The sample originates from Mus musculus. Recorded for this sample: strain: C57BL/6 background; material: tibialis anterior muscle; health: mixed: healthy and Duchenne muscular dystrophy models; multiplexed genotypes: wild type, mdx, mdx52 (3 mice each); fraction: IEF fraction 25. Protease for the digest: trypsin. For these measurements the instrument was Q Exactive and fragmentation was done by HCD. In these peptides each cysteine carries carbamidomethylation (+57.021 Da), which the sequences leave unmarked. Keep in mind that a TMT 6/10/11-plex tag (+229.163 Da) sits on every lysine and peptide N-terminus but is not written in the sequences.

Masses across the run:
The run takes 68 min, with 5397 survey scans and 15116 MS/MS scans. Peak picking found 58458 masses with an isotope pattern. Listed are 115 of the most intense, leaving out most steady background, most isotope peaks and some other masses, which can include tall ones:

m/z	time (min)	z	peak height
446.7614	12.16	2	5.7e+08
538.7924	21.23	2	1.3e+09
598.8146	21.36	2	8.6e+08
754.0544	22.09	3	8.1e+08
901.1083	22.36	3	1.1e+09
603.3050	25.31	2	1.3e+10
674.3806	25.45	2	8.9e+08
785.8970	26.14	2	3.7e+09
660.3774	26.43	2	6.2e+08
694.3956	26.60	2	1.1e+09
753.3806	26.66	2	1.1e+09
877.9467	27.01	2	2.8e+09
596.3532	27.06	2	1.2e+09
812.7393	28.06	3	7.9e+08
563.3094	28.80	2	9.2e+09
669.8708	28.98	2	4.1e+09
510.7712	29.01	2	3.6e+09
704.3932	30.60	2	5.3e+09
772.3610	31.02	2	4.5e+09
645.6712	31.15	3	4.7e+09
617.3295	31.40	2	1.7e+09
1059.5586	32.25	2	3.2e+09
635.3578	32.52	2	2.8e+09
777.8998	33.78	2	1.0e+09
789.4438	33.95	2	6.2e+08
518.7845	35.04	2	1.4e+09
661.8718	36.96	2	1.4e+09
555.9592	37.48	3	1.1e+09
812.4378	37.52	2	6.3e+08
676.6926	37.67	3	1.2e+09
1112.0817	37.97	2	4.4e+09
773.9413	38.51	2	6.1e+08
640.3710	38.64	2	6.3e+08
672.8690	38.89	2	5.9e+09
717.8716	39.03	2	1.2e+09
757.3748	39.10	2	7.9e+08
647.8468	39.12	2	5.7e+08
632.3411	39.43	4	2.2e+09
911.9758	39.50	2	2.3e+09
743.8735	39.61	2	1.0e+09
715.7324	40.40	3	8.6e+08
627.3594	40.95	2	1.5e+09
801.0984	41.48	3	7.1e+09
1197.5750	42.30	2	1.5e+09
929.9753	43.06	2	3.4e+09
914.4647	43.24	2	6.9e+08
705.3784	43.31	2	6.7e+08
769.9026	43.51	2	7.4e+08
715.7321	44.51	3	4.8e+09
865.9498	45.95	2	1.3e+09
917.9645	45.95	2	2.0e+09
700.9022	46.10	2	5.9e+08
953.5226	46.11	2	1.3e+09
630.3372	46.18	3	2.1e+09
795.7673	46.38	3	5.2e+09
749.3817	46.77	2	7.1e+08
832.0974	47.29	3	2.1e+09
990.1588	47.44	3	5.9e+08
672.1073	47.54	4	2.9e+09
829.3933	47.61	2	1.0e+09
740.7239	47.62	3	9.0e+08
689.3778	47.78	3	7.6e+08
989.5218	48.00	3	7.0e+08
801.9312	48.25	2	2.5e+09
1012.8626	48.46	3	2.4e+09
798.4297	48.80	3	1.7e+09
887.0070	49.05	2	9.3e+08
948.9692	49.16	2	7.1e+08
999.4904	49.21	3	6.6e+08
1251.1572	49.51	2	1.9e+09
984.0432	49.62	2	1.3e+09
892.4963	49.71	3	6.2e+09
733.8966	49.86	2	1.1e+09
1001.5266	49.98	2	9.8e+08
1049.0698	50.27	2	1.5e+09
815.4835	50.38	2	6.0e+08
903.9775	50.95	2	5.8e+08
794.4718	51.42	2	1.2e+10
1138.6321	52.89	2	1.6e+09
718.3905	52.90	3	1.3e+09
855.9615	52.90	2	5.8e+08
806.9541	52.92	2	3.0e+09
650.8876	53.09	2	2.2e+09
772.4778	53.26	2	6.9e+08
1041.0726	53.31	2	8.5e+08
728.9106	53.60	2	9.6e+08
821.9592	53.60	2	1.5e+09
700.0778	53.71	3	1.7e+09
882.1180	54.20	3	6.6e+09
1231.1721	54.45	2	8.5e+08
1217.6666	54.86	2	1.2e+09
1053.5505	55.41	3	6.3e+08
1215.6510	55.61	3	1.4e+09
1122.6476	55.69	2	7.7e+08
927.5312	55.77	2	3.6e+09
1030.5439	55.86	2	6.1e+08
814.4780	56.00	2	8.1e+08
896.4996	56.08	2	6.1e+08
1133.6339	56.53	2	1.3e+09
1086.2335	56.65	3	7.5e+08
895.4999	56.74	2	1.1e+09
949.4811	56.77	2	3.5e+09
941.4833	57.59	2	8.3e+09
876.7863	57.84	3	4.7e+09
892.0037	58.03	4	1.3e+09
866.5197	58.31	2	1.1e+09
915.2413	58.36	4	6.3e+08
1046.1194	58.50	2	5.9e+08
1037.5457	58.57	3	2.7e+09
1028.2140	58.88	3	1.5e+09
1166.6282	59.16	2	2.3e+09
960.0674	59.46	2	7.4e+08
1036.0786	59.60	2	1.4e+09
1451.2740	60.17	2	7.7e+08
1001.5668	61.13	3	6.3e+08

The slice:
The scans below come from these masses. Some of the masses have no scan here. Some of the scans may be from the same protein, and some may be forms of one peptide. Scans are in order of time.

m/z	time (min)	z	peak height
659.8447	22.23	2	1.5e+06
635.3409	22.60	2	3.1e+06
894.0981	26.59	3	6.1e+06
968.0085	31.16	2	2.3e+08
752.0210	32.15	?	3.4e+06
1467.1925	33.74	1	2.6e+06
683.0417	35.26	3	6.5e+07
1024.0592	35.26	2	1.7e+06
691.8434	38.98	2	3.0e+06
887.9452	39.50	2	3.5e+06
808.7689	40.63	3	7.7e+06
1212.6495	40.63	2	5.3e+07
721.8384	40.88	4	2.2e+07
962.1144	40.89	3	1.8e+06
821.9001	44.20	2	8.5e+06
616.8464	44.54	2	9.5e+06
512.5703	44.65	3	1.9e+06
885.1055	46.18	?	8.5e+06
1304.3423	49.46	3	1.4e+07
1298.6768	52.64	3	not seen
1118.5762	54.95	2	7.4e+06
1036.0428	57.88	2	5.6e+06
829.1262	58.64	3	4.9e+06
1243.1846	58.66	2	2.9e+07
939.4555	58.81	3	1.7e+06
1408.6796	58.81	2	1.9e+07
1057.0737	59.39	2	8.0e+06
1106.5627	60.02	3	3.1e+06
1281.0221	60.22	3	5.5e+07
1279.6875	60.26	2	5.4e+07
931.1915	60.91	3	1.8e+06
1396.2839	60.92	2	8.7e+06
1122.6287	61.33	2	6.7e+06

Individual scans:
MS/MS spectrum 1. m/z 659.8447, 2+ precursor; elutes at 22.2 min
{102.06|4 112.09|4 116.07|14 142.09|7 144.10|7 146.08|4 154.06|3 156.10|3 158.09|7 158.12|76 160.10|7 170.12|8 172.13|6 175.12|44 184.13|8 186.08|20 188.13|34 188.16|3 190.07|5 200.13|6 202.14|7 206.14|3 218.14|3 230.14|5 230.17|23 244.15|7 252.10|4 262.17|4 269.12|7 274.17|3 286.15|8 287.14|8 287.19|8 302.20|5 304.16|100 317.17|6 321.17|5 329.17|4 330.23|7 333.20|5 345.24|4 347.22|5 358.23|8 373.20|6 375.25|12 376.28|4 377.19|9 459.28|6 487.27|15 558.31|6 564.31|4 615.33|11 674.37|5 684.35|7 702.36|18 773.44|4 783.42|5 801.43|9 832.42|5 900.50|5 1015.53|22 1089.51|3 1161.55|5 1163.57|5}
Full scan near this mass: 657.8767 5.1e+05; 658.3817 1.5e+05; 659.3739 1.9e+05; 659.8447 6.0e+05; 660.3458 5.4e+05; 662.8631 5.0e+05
Labelled peaks: 175.12: y1, 304.16: y2, 832.42: y8, 287.19: b1, 358.23: b2, 487.27: b3, 558.31: b4, 615.33: b5, 702.36: b6, 801.43: b7, 900.50: b8, 1015.53: b9, 158.09: y1-NH3, 286.15: y2-H2O, 287.14: y2-NH3, 684.35: b6-H2O, 783.42: b7-H2O, 330.23: a2, 459.28: a3, 674.37: a6, 773.44: a7, 102.06: immonium E, 112.09: immonium R-NH3, 230.17: intact tag
Interpretation: GAEAGSVVDER
Certainty: 0.99
Competing matches: none
Protein: Ribitol 5-phosphate transferase FKRP (Fkrp, Q8CG64)

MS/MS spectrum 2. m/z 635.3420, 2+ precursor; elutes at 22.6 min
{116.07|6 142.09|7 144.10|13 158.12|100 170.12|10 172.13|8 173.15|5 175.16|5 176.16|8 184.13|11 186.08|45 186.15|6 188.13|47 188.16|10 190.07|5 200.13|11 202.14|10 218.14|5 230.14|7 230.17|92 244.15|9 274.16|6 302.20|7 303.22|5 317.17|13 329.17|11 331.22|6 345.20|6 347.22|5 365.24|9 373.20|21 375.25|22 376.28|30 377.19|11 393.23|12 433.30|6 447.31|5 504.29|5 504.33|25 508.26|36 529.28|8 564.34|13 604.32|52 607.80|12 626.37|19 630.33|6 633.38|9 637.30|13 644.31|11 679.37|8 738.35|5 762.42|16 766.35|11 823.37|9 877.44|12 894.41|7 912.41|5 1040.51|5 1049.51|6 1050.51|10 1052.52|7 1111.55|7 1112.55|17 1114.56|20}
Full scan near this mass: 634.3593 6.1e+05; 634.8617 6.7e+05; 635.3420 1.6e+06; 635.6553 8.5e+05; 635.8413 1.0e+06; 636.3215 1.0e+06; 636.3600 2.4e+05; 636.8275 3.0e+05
Labelled peaks: 376.28: y1, 447.31: y2, 504.33: y3, 633.38: y4, 762.42: y5, 877.44: y6, 393.23: b1, 508.26: b2, 637.30: b3, 766.35: b4, 823.37: b5, 894.41: b6, 373.20: y5-NH3^2, 365.24: a1, 738.35: a4, 230.17: intact tag
Interpretation: YDEEGAK
Certainty: 0.99
Competing matches: none
Protein: Phosphoglycerate kinase 1 (Pgk1, P09411)

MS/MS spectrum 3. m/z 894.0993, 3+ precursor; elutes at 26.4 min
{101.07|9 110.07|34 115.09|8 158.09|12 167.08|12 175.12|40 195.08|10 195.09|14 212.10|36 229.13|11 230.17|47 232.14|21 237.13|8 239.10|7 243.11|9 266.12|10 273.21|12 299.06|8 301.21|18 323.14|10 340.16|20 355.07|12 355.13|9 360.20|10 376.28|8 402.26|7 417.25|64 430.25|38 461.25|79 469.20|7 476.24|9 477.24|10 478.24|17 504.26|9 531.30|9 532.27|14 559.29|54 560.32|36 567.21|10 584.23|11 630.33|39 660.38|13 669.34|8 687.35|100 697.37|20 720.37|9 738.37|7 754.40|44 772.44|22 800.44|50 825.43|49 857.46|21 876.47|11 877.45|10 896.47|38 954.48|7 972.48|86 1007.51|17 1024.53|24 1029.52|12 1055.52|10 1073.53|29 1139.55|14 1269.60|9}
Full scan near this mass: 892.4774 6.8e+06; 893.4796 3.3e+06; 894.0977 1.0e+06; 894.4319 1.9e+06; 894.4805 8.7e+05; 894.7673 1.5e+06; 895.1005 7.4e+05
Labelled peaks: 175.12: y1, 232.14: y2, 360.20: y3, 461.25: y4, 560.32: y5, 697.37: y6, 754.40: y7, 825.43: y8, 896.47: y9, 1024.53: y10, 1139.55: y11, 301.21: b1, 430.25: b2, 559.29: b3, 630.33: b4, 687.35: b5, 800.44: b6, 857.46: b7, 972.48: b8, 1073.53: b9, 158.09: y1-NH3, 1007.51: y10-NH3, 504.26: y10-NH3^2, 669.34: b5-H2O, 954.48: b8-H2O, 1055.52: b9-H2O, 273.21: a1, 402.26: a2, 531.30: a3, 772.44: a6, 195.09: int(GH), 212.10: int(PN), 237.13: int(HV), 243.11: int(NQ), 266.12: int(AGH), 340.16: int(PNQ), 469.20: int(PNQE), 584.23: int(PNQED), 101.07: immonium Q, 110.07: immonium H, 230.17: intact tag
Interpretation: AEEAGIGDTPNQEDQAAGHVTQGR
Certainty: 0.99
Competing matches: none
Protein: Microtubule-associated protein tau (Mapt, P10637)

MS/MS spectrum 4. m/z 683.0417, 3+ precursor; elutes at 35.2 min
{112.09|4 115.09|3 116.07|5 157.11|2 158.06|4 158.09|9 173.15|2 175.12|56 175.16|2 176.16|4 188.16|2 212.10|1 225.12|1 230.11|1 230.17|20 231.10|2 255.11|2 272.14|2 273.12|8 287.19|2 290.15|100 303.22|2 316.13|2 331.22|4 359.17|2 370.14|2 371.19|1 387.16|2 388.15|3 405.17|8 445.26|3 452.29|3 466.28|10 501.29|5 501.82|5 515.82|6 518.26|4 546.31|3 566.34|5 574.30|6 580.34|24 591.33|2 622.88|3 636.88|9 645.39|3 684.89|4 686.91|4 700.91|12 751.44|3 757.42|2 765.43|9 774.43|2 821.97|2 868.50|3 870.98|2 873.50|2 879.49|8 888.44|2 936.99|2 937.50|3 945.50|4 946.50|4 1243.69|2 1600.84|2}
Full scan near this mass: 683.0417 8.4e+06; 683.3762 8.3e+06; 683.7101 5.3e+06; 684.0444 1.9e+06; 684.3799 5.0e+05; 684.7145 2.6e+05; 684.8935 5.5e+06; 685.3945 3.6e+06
Labelled peaks: 175.12: y1, 290.15: y2, 405.17: y3, 518.26: y4, 888.44: y7, 331.22: b1, 445.26: b2, 574.30: b3, 466.28: b4^2, 515.82: b5^2, 580.34: b6^2, 636.88: b7^2, 700.91: b8^2, 765.43: b9^2, 821.97: b10^2, 879.49: b11^2, 157.11: y1-H2O, 158.09: y1-NH3, 272.14: y2-H2O, 273.12: y2-NH3, 387.16: y3-H2O, 388.15: y3-NH3, 870.98: b11-NH3^2, 303.22: a1, 546.31: a3, 371.19: int(ELQ), 112.09: immonium R-NH3, 230.17: intact tag
Interpretation: TNEKVELQELN(deam)DR
Certainty: 0.99
Competing matches: none
Protein: Desmin (Des, P31001) (or a close relative)

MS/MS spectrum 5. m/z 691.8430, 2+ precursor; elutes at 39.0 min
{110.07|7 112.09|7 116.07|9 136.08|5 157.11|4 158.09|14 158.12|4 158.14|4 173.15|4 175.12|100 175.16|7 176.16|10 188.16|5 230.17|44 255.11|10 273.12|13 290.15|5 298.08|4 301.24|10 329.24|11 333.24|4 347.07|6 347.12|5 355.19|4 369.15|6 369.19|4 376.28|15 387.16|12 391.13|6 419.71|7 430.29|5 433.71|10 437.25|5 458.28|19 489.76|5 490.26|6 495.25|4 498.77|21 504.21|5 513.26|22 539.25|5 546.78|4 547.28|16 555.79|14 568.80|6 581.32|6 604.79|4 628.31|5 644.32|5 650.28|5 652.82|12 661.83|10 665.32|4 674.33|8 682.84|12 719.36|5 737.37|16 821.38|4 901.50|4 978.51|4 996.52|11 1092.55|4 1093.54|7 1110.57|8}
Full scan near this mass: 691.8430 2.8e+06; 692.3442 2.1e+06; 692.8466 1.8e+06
Labelled peaks: 175.12: y1, 290.15: y2, 329.24: b1, 458.28: b2, 1093.54: b7, 157.11: y1-H2O, 158.09: y1-NH3, 273.12: y2-NH3, 387.16: y3-NH3, 301.24: a1, 430.29: a2, 682.84: parent-H2O^2, 112.09: immonium R-NH3, 230.17: intact tag
Interpretation: VELQELNDR plus a calcium ion in place of two protons (+37.947 Da), site not determined
Certainty: 0.90
Competing matches: none
Protein: Desmin (Des, P31001) (or a close relative)

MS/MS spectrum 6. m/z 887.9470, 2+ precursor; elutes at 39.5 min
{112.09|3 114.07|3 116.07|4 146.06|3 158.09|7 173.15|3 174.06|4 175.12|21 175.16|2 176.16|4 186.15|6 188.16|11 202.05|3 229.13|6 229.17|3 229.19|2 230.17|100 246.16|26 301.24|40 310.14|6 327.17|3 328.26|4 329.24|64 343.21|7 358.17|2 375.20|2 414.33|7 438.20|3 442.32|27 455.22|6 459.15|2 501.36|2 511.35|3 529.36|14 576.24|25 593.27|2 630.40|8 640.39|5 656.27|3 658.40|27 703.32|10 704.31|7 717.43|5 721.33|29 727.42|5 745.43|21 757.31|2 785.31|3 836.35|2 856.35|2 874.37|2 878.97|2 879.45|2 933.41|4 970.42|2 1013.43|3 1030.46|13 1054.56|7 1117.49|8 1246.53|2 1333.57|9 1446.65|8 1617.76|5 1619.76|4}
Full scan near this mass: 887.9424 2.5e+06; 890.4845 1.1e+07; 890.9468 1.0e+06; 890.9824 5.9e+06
Labelled peaks: 175.12: y1, 246.16: y2, 375.20: y3, 593.27: y4, 721.33: y5, 836.35: y6, 933.41: y7, 1030.46: y8, 1117.49: y9, 1246.53: y10, 1333.57: y11, 1446.65: y12, 329.24: b1, 442.32: b2, 529.36: b3, 658.40: b4, 745.43: b5, 1054.56: b8, 158.09: y1-NH3, 229.13: y2-NH3, 358.17: y3-NH3, 576.24: y4-NH3, 703.32: y5-H2O, 704.31: y5-NH3, 1013.43: y8-NH3, 511.35: b3-H2O, 640.39: b4-H2O, 727.42: b5-H2O, 301.24: a1, 414.33: a2, 501.36: a3, 630.40: a4, 717.43: a5, 310.14: int(PPD), 438.20: int(PPDQ), 656.27: int(PPDQW(diox)), 785.31: int(PPDQW(diox)E), 112.09: immonium R-NH3, 230.17: intact tag
Interpretation: VISESPPDQW(diox)EAR
Certainty: 0.90
Competing matches: none
Protein: Stalled ribosome sensor GCN1 (Gcn1, E9PVA8)

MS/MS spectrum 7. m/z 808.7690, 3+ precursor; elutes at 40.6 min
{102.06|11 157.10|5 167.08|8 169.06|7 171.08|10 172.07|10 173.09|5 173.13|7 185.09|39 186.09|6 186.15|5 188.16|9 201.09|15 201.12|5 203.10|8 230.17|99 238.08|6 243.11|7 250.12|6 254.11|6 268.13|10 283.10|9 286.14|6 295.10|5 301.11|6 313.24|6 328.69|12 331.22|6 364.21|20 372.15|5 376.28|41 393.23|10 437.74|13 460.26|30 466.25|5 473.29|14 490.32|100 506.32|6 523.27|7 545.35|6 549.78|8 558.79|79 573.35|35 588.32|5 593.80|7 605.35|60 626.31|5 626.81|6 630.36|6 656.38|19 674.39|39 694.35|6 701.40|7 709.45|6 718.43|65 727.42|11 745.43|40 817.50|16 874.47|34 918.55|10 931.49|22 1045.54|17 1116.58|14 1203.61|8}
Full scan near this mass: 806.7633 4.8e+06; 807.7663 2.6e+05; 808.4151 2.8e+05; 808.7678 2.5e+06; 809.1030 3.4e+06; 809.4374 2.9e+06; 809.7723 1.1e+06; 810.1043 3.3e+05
Labelled peaks: 376.28: y1, 490.32: y2, 605.35: y3, 718.43: y4, 817.50: y5, 918.55: y6, 331.22: b1, 460.26: b2, 573.35: b3, 674.39: b4, 745.43: b5, 874.47: b6, 931.49: b7, 1045.54: b8, 1116.58: b9, 1203.61: b10, 473.29: y2-NH3, 588.32: y3-NH3, 701.40: y4-NH3, 656.38: b4-H2O, 727.42: b5-H2O, 545.35: a3, 172.07: int(GN), 173.09: int(TA), 173.13: int(TV-CO), 185.09: int(TT-H2O), 186.09: int(NA), 201.09: int(AE), 201.12: int(TV), 203.10: int(TT), 243.11: int(GNA), 283.10: int(EGN-H2O), 301.11: int(EGN), 372.15: int(AEGN), 102.06: immonium E, 230.17: intact tag
Interpretation: TEITAEGNASTTTTVIDNK
Certainty: 0.99
Competing matches: none
Protein: Triadin (Trdn, E9Q9K5)

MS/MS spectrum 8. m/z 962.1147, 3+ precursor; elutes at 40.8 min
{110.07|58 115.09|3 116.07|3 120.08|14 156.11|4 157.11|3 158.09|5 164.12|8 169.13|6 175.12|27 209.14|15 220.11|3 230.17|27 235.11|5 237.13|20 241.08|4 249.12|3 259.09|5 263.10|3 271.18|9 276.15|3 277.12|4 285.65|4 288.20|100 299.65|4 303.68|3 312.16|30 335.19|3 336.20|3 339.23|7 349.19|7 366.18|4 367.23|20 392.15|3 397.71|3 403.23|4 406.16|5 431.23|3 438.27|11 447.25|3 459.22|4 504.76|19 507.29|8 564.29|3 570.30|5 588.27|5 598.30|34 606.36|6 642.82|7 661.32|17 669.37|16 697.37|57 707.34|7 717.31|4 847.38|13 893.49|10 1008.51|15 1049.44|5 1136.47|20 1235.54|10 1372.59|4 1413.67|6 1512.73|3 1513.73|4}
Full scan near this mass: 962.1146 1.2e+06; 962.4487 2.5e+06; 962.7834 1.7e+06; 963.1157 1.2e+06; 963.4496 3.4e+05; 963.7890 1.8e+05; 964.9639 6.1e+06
Labelled peaks: 175.12: y1, 288.20: y2, 403.23: y3, 661.32: y5, 847.38: y7, 1049.44: y9, 1136.47: y10, 1235.54: y11, 1372.59: y12, 367.23: b1, 438.27: b2, 598.30: b3, 299.65: b3^2, 697.37: b4, 349.19: b4^2, 397.71: b5^2, 893.49: b6, 447.25: b6^2, 1008.51: b7, 504.76: b7^2, 642.82: b9^2, 1413.67: b10, 707.34: b10^2, 1512.73: b11, 157.11: y1-H2O, 158.09: y1-NH3, 271.18: y2-NH3, 339.23: a1, 570.30: a3, 669.37: a4, 209.14: int(VH-CO), 235.11: int(DF-CO), 237.13: int(VH), 241.08: int(EE-H2O), 249.12: int(FE-CO), 259.09: int(EE), 263.10: int(DF), 277.12: int(FE), 312.16: int(PVD), 336.20: int(VHV), 366.18: int(EVH), 392.15: int(DFE), 406.16: int(FEE), 459.22: int(PVDF), 588.27: int(PVDFE), 717.31: int(PVDFEE), 110.07: immonium H, 120.08: immonium F, 230.17: intact tag, 1513.73: b11 isotope
Interpretation: HACVPVDFEEVHVSSN(deam)ADEEDIR
Certainty: 0.98
Competing matches: none
Protein: Isocitrate dehydrogenase [NAD] subunit gamma 1, mitochondrial (Idh3g, P70404)

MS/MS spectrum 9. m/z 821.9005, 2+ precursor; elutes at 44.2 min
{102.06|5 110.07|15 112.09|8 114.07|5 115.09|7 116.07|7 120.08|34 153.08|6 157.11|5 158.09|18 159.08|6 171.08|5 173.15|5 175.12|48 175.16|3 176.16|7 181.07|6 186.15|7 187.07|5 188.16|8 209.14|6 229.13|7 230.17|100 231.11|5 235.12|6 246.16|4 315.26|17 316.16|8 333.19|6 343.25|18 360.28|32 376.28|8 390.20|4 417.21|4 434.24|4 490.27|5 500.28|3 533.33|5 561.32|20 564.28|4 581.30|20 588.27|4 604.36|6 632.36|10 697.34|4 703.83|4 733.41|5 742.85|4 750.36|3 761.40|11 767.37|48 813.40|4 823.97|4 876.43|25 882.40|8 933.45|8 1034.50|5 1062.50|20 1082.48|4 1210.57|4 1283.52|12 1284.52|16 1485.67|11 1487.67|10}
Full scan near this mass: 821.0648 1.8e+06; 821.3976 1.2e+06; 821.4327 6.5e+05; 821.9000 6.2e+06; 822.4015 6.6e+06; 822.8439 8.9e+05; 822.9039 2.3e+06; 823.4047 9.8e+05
Labelled peaks: 175.12: y1, 246.16: y2, 333.19: y3, 434.24: y4, 581.30: y5, 767.37: y7, 882.40: y8, 1082.48: y10, 343.25: b1, 561.32: b2, 632.36: b3, 761.40: b4, 876.43: b5, 933.45: b6, 1062.50: b7, 157.11: y1-H2O, 158.09: y1-NH3, 229.13: y2-NH3, 316.16: y3-NH3, 417.21: y4-NH3, 564.28: y5-NH3, 1283.52: y11-NH3, 315.26: a1, 533.33: a2, 604.36: a3, 733.41: a4, 1034.50: a7, 159.08: int(SA), 187.07: int(GE), 102.06: immonium E, 112.09: immonium R-NH3, 120.08: immonium F, 230.17: intact tag, 1284.52: y11-NH3 isotope
Interpretation: LW(diox)AEDGEFTSAR
Certainty: 0.90
Competing matches: none
Protein: PALM2-AKAP2 fusion protein (Pakap, O54931)

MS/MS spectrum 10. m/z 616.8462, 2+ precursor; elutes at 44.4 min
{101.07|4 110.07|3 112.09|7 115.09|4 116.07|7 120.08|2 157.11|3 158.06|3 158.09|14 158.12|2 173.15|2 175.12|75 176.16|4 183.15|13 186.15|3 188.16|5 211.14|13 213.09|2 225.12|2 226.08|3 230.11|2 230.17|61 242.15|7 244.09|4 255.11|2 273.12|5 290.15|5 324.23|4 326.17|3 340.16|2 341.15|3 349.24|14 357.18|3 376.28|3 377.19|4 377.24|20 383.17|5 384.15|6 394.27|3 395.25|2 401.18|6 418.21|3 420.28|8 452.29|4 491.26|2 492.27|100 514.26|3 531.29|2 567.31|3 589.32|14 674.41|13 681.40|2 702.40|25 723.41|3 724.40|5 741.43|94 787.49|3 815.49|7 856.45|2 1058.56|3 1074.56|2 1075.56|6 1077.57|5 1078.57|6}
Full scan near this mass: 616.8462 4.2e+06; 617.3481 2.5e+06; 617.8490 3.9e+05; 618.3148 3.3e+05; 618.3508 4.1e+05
Labelled peaks: 175.12: y1, 290.15: y2, 418.21: y3, 531.29: y4, 741.43: y6, 856.45: y7, 377.24: b1, 492.27: b2, 589.32: b3, 702.40: b4, 815.49: b5, 157.11: y1-H2O, 158.09: y1-NH3, 273.12: y2-NH3, 401.18: y3-NH3, 514.26: y4-NH3, 723.41: y6-H2O, 724.40: y6-NH3, 349.24: a1, 674.41: a4, 787.49: a5, 183.15: int(PI-CO), 211.14: int(PI), 213.09: int(DP), 242.15: int(IQ), 244.09: int(QD), 324.23: int(PII), 326.17: int(DPI), 357.18: int(IQD), 452.29: int(PIIQ), 567.31: int(PIIQD), 101.07: immonium Q, 112.09: immonium R-NH3, 120.08: immonium F, 230.17: intact tag
Interpretation: FDPIIQDR
Certainty: 0.99
Competing matches: none
Protein: Creatine kinase M-type (Ckm, P07310)

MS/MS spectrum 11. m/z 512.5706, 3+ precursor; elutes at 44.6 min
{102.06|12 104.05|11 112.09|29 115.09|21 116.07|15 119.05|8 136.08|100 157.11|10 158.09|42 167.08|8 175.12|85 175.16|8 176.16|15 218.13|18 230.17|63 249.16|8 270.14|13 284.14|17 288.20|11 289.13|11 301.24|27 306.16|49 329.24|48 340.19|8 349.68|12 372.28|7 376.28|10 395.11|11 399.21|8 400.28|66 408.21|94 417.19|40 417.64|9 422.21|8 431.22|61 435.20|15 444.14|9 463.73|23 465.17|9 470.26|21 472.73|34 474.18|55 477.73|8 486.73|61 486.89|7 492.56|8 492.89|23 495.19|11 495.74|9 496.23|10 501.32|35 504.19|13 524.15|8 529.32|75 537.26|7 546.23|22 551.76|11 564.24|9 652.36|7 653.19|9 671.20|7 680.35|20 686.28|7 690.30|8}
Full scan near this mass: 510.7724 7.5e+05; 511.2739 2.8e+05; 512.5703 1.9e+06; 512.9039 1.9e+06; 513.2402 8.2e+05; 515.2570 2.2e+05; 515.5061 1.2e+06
Labelled peaks: none
Interpretation: none found

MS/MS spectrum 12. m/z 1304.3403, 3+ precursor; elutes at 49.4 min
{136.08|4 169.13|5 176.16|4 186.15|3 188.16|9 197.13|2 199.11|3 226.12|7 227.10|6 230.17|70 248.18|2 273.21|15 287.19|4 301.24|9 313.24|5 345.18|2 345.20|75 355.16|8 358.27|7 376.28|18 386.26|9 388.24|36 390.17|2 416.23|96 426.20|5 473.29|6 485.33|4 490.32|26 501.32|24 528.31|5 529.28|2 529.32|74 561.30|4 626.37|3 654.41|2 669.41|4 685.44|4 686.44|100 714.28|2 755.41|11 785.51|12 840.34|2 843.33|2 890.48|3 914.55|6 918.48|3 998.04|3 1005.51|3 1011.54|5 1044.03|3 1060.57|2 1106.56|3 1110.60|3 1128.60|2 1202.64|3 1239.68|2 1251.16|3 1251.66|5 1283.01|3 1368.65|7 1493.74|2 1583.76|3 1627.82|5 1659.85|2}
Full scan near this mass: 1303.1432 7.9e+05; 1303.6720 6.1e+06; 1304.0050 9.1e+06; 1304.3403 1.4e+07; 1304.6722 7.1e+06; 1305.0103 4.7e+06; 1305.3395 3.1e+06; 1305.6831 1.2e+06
Labelled peaks: 376.28: y1, 490.32: y2, 686.44: y4, 785.51: y5, 914.55: y6, 1202.64: y8, 345.20: b1, 416.23: b2, 529.32: b3, 626.37: b4, 755.41: b5, 918.48: b6, 1005.51: b7, 1106.56: b8, 1368.65: b10, 358.27: y1-H2O, 473.29: y2-NH3, 669.41: y4-NH3, 388.24: a2, 501.32: a3, 890.48: a6, 169.13: int(PV-CO), 197.13: int(PV), 199.11: int(PE-CO), 226.12: int(PQ), 227.10: int(PE), 355.16: int(PQE), 390.17: int(PEY), 426.20: int(PQEA), 714.28: int(PQEACQ), 136.08: immonium Y, 230.17: intact tag
Interpretation: DALPEYSTFDVNM(ox)KPVPQEACQEVPVNK selected as M+2
Certainty: 0.60
Competing matches: DALPEYSTFDVN(deam)M(ox)KPVPQEACQEVPVNK selected as M+1 (confidence 0.30); DALPEYSTFDVNMKP(ox)VPQEACQEVPVNK selected as M+2 (confidence 0.05)
Protein: Large ribosomal subunit protein bL19m (Mrpl19, Q9D338)

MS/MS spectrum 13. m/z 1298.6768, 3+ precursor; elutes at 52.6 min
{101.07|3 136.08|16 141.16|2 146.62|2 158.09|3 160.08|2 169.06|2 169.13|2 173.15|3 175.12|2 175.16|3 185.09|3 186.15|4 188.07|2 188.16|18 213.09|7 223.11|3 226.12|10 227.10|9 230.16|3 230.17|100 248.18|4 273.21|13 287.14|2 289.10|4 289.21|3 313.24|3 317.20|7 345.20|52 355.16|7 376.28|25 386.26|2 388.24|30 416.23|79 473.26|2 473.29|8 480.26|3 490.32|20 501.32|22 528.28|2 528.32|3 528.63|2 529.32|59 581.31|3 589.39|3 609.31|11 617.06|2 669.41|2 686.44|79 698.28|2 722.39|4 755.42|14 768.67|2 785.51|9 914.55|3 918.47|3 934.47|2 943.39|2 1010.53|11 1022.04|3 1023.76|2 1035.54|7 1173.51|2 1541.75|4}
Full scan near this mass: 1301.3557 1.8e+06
Labelled peaks: 376.28: y1, 490.32: y2, 589.39: y3, 686.44: y4, 785.51: y5, 914.55: y6, 345.20: b1, 416.23: b2, 529.32: b3, 755.42: b5, 918.47: b6, 1035.54: b14^2, 473.29: y2-NH3, 669.41: y4-NH3, 317.20: a1, 388.24: a2, 501.32: a3, 226.12: int(PQ), 227.10: int(PE), 289.10: int(CQ), 355.16: int(PQE), 101.07: immonium Q, 136.08: immonium Y, 230.17: intact tag
Interpretation: DALPEYSTFDVNMKPVPQEACQEVPVNK selected as M+1
Certainty: 0.90
Competing matches: none
Protein: Large ribosomal subunit protein bL19m (Mrpl19, Q9D338)

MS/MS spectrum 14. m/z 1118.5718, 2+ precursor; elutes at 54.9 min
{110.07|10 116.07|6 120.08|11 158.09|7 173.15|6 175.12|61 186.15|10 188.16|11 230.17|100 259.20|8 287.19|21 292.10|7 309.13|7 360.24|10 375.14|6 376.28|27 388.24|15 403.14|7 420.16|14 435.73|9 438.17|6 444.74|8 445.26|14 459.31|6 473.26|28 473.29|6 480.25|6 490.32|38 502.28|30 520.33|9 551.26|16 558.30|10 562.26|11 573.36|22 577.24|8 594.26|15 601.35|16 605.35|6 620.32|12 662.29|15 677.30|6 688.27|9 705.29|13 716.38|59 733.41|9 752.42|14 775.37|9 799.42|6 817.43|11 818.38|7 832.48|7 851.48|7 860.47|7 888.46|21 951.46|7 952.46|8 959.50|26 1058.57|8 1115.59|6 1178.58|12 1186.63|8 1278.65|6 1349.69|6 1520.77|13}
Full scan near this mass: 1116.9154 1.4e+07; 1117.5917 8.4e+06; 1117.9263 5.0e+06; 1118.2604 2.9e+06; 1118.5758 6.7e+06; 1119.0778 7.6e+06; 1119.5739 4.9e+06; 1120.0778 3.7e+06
Labelled peaks: none
Interpretation: unknown

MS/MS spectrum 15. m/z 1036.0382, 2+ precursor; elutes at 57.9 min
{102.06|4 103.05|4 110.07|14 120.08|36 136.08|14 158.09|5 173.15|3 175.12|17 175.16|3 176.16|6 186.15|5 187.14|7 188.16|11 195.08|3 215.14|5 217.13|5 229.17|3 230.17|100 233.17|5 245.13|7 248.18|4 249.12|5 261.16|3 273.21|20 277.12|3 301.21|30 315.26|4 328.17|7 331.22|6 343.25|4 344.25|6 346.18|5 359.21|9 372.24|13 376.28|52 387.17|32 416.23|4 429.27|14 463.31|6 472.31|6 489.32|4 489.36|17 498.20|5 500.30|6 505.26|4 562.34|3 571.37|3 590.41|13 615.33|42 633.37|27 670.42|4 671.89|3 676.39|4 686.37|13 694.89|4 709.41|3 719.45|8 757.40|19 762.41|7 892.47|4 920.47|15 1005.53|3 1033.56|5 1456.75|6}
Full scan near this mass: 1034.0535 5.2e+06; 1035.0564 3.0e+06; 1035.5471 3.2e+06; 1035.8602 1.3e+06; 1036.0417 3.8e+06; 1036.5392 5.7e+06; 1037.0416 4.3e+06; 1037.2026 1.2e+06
Labelled peaks: 175.12: y1, 633.37: y5, 762.41: y6, 1456.75: y12, 301.21: b1, 372.24: b2, 429.27: b3, 500.30: b4, 615.33: b5, 686.37: b6, 757.40: b7, 920.47: b8, 1033.56: b9, 158.09: y1-NH3, 273.21: a1, 344.25: a2, 472.31: a4, 892.47: a8, 187.14: int(TI-CO), 215.14: int(TI), 217.13: int(PF-CO), 233.17: int(IF-CO), 245.13: int(PF), 249.12: int(FT), 261.16: int(IF), 277.12: int(FE), 328.17: int(PFT-H2O), 346.18: int(PFT), 102.06: immonium E, 120.08: immonium F, 136.08: immonium Y, 230.17: intact tag
Interpretation: AAGADAAYIFEEPFTIR
Certainty: 0.99
Competing matches: none
Protein: ATP-dependent 6-phosphofructokinase, muscle type (Pfkm, P47857)

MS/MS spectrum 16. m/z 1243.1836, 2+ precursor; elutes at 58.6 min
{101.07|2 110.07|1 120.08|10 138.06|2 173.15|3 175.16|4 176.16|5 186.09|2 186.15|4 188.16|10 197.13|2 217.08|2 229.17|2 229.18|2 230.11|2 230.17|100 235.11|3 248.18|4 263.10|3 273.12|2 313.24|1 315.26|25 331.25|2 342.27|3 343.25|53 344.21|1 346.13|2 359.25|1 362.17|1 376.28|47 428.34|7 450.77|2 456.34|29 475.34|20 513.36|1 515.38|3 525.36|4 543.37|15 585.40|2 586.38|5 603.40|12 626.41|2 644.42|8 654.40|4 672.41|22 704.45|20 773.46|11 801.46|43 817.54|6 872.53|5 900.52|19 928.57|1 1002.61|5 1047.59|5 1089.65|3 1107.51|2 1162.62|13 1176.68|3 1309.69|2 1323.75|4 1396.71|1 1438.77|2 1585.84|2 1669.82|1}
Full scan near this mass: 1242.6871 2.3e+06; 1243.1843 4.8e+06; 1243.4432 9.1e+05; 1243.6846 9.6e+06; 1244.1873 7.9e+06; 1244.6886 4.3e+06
Labelled peaks: 376.28: y1, 475.34: y2, 603.40: y3, 704.45: y4, 817.54: y5, 1002.61: y7, 1089.65: y8, 1176.68: y9, 1323.75: y10, 1438.77: y11, 1585.84: y12, 343.25: b1, 456.34: b2, 543.37: b3, 672.41: b4, 801.46: b5, 900.52: b6, 1047.59: b7, 1162.62: b8, 1309.69: b9, 1396.71: b10, 359.25: y1-NH3, 585.40: y3-H2O, 586.38: y3-NH3, 928.57: y6-NH3, 525.36: b3-H2O, 654.40: b4-H2O, 315.26: a1, 428.34: a2, 515.38: a3, 644.42: a4, 773.46: a5, 872.53: a6, 186.09: int(GQ), 217.08: int(SE), 230.11: int(TQ), 235.11: int(FS), 263.10: int(FD), 273.12: int(SGQ), 346.13: int(SEE), 362.17: int(VFD), 101.07: immonium Q, 120.08: immonium F, 230.17: intact tag
Interpretation: LLSEEVFDFSSGQITQVK
Certainty: 0.99
Competing matches: none
Protein: Exportin-1 (Xpo1, Q6P5F9)

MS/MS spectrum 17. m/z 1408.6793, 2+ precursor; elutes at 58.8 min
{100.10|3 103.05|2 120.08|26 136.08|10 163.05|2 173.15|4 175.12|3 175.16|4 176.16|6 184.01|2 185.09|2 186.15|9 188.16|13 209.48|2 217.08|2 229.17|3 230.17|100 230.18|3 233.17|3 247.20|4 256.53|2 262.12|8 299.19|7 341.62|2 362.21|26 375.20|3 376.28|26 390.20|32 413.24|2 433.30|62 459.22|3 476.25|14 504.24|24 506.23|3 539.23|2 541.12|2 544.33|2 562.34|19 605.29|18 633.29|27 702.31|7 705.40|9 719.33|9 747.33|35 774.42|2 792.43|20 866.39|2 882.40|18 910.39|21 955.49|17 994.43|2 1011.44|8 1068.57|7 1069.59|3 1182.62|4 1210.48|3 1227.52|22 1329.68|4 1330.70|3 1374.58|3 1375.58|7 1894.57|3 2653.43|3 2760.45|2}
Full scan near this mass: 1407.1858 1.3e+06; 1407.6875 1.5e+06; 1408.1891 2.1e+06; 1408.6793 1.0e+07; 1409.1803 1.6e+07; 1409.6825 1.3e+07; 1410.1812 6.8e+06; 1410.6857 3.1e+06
Labelled peaks: 376.28: y1, 433.30: y2, 562.34: y3, 705.40: y4, 792.43: y5, 955.49: y6, 1068.57: y7, 1182.62: y8, 1329.68: y9, 390.20: b1, 504.24: b2, 633.29: b3, 747.33: b4, 910.39: b5, 1011.44: b6, 1227.52: b8, 1374.58: b9, 544.33: y3-H2O, 774.42: y5-H2O, 1210.48: b8-NH3, 362.21: a1, 476.25: a2, 605.29: a3, 719.33: a4, 882.40: a5, 217.08: int(TD), 262.12: int(FN), 375.20: int(IFN), 120.08: immonium F, 136.08: immonium Y, 230.17: intact tag
Interpretation: CNENYTTDFIFNLYSE(me)EGK
Certainty: 0.90
Competing matches: none
Protein: ATP-dependent 6-phosphofructokinase, muscle type (Pfkm, P47857)

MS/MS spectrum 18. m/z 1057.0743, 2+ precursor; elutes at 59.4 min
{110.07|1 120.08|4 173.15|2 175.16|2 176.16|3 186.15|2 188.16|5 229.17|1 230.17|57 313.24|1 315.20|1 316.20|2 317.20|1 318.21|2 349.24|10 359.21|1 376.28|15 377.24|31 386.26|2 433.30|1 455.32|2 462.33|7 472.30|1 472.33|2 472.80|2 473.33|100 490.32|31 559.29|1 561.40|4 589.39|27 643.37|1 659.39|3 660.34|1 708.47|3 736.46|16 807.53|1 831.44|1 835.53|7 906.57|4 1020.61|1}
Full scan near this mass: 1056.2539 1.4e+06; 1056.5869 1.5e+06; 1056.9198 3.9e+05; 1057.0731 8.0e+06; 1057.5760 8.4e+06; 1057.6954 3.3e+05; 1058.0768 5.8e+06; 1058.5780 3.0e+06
Labelled peaks: 376.28: y1, 473.33: y2, 831.44: y5, 377.24: b1, 490.32: b2, 589.39: b3, 736.46: b4, 835.53: b5, 906.57: b6, 1020.61: b7, 455.32: y2-H2O, 349.24: a1, 462.33: a2, 561.40: a3, 708.47: a4, 807.53: a5, 120.08: immonium F, 230.17: intact tag
Interpretation: FLVFVANFDENDPK
Certainty: 0.99
Competing matches: none
Protein: Rab GDP dissociation inhibitor alpha (Gdi1, P50396)

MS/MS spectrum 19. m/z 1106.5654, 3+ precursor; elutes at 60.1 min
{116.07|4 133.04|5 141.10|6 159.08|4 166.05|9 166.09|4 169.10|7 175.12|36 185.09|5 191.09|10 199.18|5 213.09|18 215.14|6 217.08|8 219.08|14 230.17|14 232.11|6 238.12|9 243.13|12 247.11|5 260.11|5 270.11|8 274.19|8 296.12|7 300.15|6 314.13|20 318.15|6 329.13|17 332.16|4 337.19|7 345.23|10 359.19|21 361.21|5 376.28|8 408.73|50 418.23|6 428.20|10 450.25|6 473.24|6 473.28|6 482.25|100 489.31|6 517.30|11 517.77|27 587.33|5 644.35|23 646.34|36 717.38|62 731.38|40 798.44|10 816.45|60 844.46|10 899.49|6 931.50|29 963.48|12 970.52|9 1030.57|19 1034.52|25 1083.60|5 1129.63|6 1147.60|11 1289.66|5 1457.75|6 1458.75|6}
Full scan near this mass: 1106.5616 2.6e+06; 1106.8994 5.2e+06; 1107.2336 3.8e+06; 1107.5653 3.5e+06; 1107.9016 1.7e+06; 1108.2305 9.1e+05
Labelled peaks: 175.12: y1, 274.19: y2, 345.23: y3, 473.28: y4, 587.33: y5, 644.35: y6, 731.38: y7, 844.46: y8, 931.50: y9, 1030.57: y10, 1129.63: y11, 1289.66: y12, 1457.75: y14, 361.21: b1, 418.23: b2, 517.30: b3, 646.34: b4, 717.38: b5, 816.45: b6, 963.48: b7, 1034.52: b8, 1147.60: b9, 798.44: b6-H2O, 899.49: b7-CH4SO, 970.52: b8-CH4SO, 1083.60: b9-CH4SO, 489.31: a3, 141.10: int(PA-CO), 159.08: int(GT), 169.10: int(PA), 185.09: int(PD-CO), 191.09: int(M(ox)A-CO), 213.09: int(PD), 215.14: int(LE-CO), 217.08: int(DT), 219.08: int(M(ox)A), 232.11: int(CV-CO), 243.13: int(LE), 247.11: int(VM(ox)), 260.11: int(CV), 296.12: int(TPD-H2O), 300.15: int(VEA), 314.13: int(TPD), 318.15: int(AVM(ox)), 329.13: int(PAC), 332.16: int(M(ox)AL), 428.20: int(PACV), 133.04: immonium C(cam), 230.17: intact tag, 1458.75: y14 isotope
Interpretation: MGVEAVM(ox)ALLEGTPDTPACVVSLSGNQAVR
Certainty: 0.99
Competing matches: none
Protein: ATP-dependent 6-phosphofructokinase, muscle type (Pfkm, P47857)

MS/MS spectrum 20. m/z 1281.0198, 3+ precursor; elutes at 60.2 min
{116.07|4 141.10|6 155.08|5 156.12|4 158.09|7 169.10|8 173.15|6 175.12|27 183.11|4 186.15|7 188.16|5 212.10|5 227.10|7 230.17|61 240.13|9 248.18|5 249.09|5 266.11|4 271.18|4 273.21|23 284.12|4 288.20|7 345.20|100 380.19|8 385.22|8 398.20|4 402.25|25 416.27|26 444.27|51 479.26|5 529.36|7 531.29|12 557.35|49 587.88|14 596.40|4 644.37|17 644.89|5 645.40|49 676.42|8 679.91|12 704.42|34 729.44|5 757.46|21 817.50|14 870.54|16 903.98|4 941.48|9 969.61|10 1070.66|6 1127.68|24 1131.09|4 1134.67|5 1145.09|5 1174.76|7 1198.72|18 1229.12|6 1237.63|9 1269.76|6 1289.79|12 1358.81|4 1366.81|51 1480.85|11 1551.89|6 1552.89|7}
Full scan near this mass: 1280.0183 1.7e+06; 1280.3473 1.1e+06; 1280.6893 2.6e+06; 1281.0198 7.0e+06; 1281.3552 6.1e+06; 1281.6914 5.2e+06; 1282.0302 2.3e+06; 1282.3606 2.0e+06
Labelled peaks: 175.12: y1, 288.20: y2, 402.25: y3, 531.29: y4, 644.37: y5, 757.46: y6, 870.54: y7, 969.61: y8, 1070.66: y9, 1127.68: y10, 1198.72: y11, 1269.76: y12, 1366.81: y13, 1480.85: y14, 1551.89: y15, 1174.76: b6, 587.88: b6^2, 158.09: y1-NH3, 271.18: y2-NH3, 385.22: y3-NH3, 240.13: int(PAA), 266.11: int(GPE-H2O), 284.12: int(GPE), 398.20: int(PAAGT), 230.17: intact tag, 1552.89: y15 isotope
Interpretation: VLFLKDCVGPEVENACANPAAGTVILLENLR
Certainty: 0.90
Competing matches: none
Protein: Phosphoglycerate kinase 1 (Pgk1, P09411)

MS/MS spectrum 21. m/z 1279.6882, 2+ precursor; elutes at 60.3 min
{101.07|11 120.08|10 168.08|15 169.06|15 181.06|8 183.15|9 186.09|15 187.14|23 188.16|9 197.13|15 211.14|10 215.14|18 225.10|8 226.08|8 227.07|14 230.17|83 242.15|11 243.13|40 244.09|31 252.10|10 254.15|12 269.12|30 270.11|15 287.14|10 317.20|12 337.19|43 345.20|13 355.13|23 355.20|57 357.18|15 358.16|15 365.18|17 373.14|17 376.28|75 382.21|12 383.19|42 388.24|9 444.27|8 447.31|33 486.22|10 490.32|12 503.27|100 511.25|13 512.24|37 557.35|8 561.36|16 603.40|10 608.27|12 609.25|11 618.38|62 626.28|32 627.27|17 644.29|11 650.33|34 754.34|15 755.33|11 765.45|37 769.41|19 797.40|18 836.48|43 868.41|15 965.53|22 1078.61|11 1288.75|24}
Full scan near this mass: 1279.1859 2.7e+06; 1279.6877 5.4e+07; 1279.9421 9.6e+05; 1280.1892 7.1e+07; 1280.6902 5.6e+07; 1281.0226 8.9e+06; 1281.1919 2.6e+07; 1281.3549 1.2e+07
Labelled peaks: 376.28: y1, 490.32: y2, 603.40: y3, 317.20: b1, 388.24: b2, 503.27: b3, 650.33: b4, 797.40: b5, 769.41: a5, 101.07: immonium Q, 120.08: immonium F, 230.17: intact tag
Interpretation: SADFFPGLSAFLSQEEINK
Certainty: 0.75
Competing matches: none
Protein: Palladin (Palld, Q9ET54), if the peptide is right

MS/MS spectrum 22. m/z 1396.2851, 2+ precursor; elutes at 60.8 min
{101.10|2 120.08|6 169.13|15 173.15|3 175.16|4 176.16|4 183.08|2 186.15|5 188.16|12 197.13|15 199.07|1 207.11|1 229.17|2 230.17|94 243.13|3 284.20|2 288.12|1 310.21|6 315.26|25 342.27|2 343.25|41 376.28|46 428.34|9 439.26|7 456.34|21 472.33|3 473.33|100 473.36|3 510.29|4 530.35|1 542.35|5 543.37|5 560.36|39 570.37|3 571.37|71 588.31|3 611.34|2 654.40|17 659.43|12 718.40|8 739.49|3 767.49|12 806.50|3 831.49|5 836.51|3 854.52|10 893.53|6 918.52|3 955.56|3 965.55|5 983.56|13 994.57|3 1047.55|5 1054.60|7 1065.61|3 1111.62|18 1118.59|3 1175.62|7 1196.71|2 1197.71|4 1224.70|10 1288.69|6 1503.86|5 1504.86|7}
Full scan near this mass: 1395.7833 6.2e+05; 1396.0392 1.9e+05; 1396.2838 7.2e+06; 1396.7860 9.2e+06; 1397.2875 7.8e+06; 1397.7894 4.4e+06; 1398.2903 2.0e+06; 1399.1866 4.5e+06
Labelled peaks: 376.28: y1, 473.33: y2, 560.36: y3, 659.43: y4, 806.50: y5, 893.53: y6, 994.57: y7, 1065.61: y8, 1503.86: y12, 343.25: b1, 456.34: b2, 571.37: b3, 718.40: b4, 831.49: b5, 918.52: b6, 1047.55: b7, 1118.59: b8, 1175.62: b9, 1288.69: b10, 542.35: y3-H2O, 654.40: b4-CH4SO, 767.49: b5-CH4SO, 854.52: b6-CH4SO, 983.56: b7-CH4SO, 1054.60: b8-CH4SO, 1111.62: b9-CH4SO, 1224.70: b10-CH4SO, 315.26: a1, 428.34: a2, 543.37: a3, 169.13: int(PV-CO), 197.13: int(PV), 243.13: int(IE), 288.12: int(SEA), 310.21: int(LPV), 439.26: int(PVIE), 510.29: int(PVIEA), 611.34: int(PVIEAT), 120.08: immonium F, 230.17: intact tag, 1504.86: y12 isotope
Interpretation: LIDM(ox)LSEAGLPVIEATSFVSPK
Certainty: 0.99
Competing matches: none
Protein: Hydroxymethylglutaryl-CoA lyase, mitochondrial (Hmgcl, P38060)

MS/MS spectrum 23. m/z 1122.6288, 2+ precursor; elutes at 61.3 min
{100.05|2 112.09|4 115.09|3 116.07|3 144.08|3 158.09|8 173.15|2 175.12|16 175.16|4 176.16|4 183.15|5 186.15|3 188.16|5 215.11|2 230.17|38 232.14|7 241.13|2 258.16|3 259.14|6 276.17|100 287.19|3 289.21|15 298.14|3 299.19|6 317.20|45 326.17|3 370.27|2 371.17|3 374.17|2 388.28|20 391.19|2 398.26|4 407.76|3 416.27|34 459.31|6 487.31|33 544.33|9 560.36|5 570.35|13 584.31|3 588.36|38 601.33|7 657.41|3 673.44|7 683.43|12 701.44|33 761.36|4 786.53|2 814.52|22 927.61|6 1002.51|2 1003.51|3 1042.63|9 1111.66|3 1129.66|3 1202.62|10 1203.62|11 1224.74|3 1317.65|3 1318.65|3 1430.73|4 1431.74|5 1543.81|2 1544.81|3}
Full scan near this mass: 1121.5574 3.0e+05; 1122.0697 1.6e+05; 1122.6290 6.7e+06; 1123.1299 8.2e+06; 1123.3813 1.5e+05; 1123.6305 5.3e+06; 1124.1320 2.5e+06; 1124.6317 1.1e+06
Labelled peaks: 175.12: y1, 276.17: y2, 391.19: y3, 601.33: y5, 761.36: y6, 1002.51: y8, 1202.62: y10, 1317.65: y11, 1430.73: y12, 1543.81: y13, 317.20: b1, 416.27: b2, 487.31: b3, 588.36: b4, 701.44: b5, 814.52: b6, 927.61: b7, 1042.63: b8, 1129.66: b9, 158.09: y1-NH3, 258.16: y2-H2O, 259.14: y2-NH3, 374.17: y3-NH3, 584.31: y5-NH3, 398.26: b2-H2O, 570.35: b4-H2O, 683.43: b5-H2O, 1111.66: b9-H2O, 1224.74: b10-H2O, 289.21: a1, 388.28: a2, 459.31: a3, 560.36: a4, 673.44: a5, 786.53: a6, 326.17: int(PID), 371.17: int(CPI), 112.09: immonium R-NH3, 230.17: intact tag, 1003.51: y8 isotope, 1203.62: y10 isotope, 1318.65: y11 isotope, 1431.74: y12 isotope, 1544.81: y13 isotope
Interpretation: SVATLILDSLLQCPIDTR
Certainty: 0.99
Competing matches: none
Protein: Actin-related protein 10 (Actr10, Q9QZB7)

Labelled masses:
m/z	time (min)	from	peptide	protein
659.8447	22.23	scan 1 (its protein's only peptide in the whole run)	GAEAGSVVDER	Fkrp (rests on one peptide)
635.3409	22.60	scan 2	YDEEGAK	Pgk1
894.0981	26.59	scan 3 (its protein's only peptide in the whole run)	AEEAGIGDTPNQEDQAAGHVTQGR	Mapt (rests on one peptide)
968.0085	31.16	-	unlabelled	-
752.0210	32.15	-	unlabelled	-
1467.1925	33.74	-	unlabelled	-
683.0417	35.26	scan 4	TNEKVELQELN(deam)DR	Des (or a close relative)
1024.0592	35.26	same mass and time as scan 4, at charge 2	TNEKVELQELN(deam)DR	Des (or a close relative)
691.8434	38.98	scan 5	VELQELNDR plus a calcium ion in place of two protons (+37.947 Da), site not determined	Des (or a close relative)
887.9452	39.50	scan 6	VISESPPDQW(diox)EAR	Gcn1
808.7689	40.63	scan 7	TEITAEGNASTTTTVIDNK	Trdn
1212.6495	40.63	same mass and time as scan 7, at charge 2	TEITAEGNASTTTTVIDNK	Trdn
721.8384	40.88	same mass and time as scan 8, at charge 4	HACVPVDFEEVHVSSN(deam)ADEEDIR	Idh3g
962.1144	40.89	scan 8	HACVPVDFEEVHVSSN(deam)ADEEDIR	Idh3g
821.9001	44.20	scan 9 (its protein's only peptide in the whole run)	LW(diox)AEDGEFTSAR	Pakap (rests on one peptide)
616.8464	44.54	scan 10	FDPIIQDR	Ckm
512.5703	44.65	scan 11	unlabelled	-
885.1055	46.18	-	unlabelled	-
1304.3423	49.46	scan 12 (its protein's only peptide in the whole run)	DALPEYSTFDVNM(ox)KPVPQEACQEVPVNK selected as M+2 (modification uncertain)	Mrpl19 (rests on one peptide)
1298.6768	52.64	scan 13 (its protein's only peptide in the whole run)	DALPEYSTFDVNMKPVPQEACQEVPVNK selected as M+1	Mrpl19 (rests on one peptide)
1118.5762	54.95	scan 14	unlabelled	-
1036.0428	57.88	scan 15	AAGADAAYIFEEPFTIR	Pfkm
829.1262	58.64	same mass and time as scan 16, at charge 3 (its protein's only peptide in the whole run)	LLSEEVFDFSSGQITQVK	Xpo1 (rests on one peptide)
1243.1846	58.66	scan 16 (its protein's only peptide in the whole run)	LLSEEVFDFSSGQITQVK	Xpo1 (rests on one peptide)
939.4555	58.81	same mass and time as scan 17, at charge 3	CNENYTTDFIFNLYSE(me)EGK	Pfkm
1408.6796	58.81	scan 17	CNENYTTDFIFNLYSE(me)EGK	Pfkm
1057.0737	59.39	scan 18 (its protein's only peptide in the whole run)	FLVFVANFDENDPK	Gdi1 (rests on one peptide)
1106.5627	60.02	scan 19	MGVEAVM(ox)ALLEGTPDTPACVVSLSGNQAVR	Pfkm
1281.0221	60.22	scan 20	VLFLKDCVGPEVENACANPAAGTVILLENLR	Pgk1
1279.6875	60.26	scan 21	SADFFPGLSAFLSQEEINK (uncertain)	Palld, if the peptide is right
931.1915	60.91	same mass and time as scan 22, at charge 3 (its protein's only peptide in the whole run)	LIDM(ox)LSEAGLPVIEATSFVSPK	Hmgcl (rests on one peptide)
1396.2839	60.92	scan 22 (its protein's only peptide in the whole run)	LIDM(ox)LSEAGLPVIEATSFVSPK	Hmgcl (rests on one peptide)
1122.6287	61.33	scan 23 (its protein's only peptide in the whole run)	SVATLILDSLLQCPIDTR	Actr10 (rests on one peptide)

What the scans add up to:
- Scans 2 and 20: 2 peptides of Phosphoglycerate kinase 1 (Pgk1, P09411). These scans cover residues 93-123 and 258-264 of its 417 residues.
- Scans 4 and 5: 2 peptides of Desmin (Des, P31001). These scans cover residues 105-117 of its 469 residues. Each could also come from a close relative.
- Scans 15, 17 and 19: 3 peptides of ATP-dependent 6-phosphofructokinase, muscle type (Pfkm, P47857). These scans cover residues 316-345, 587-603 and 631-649 of its 780 residues.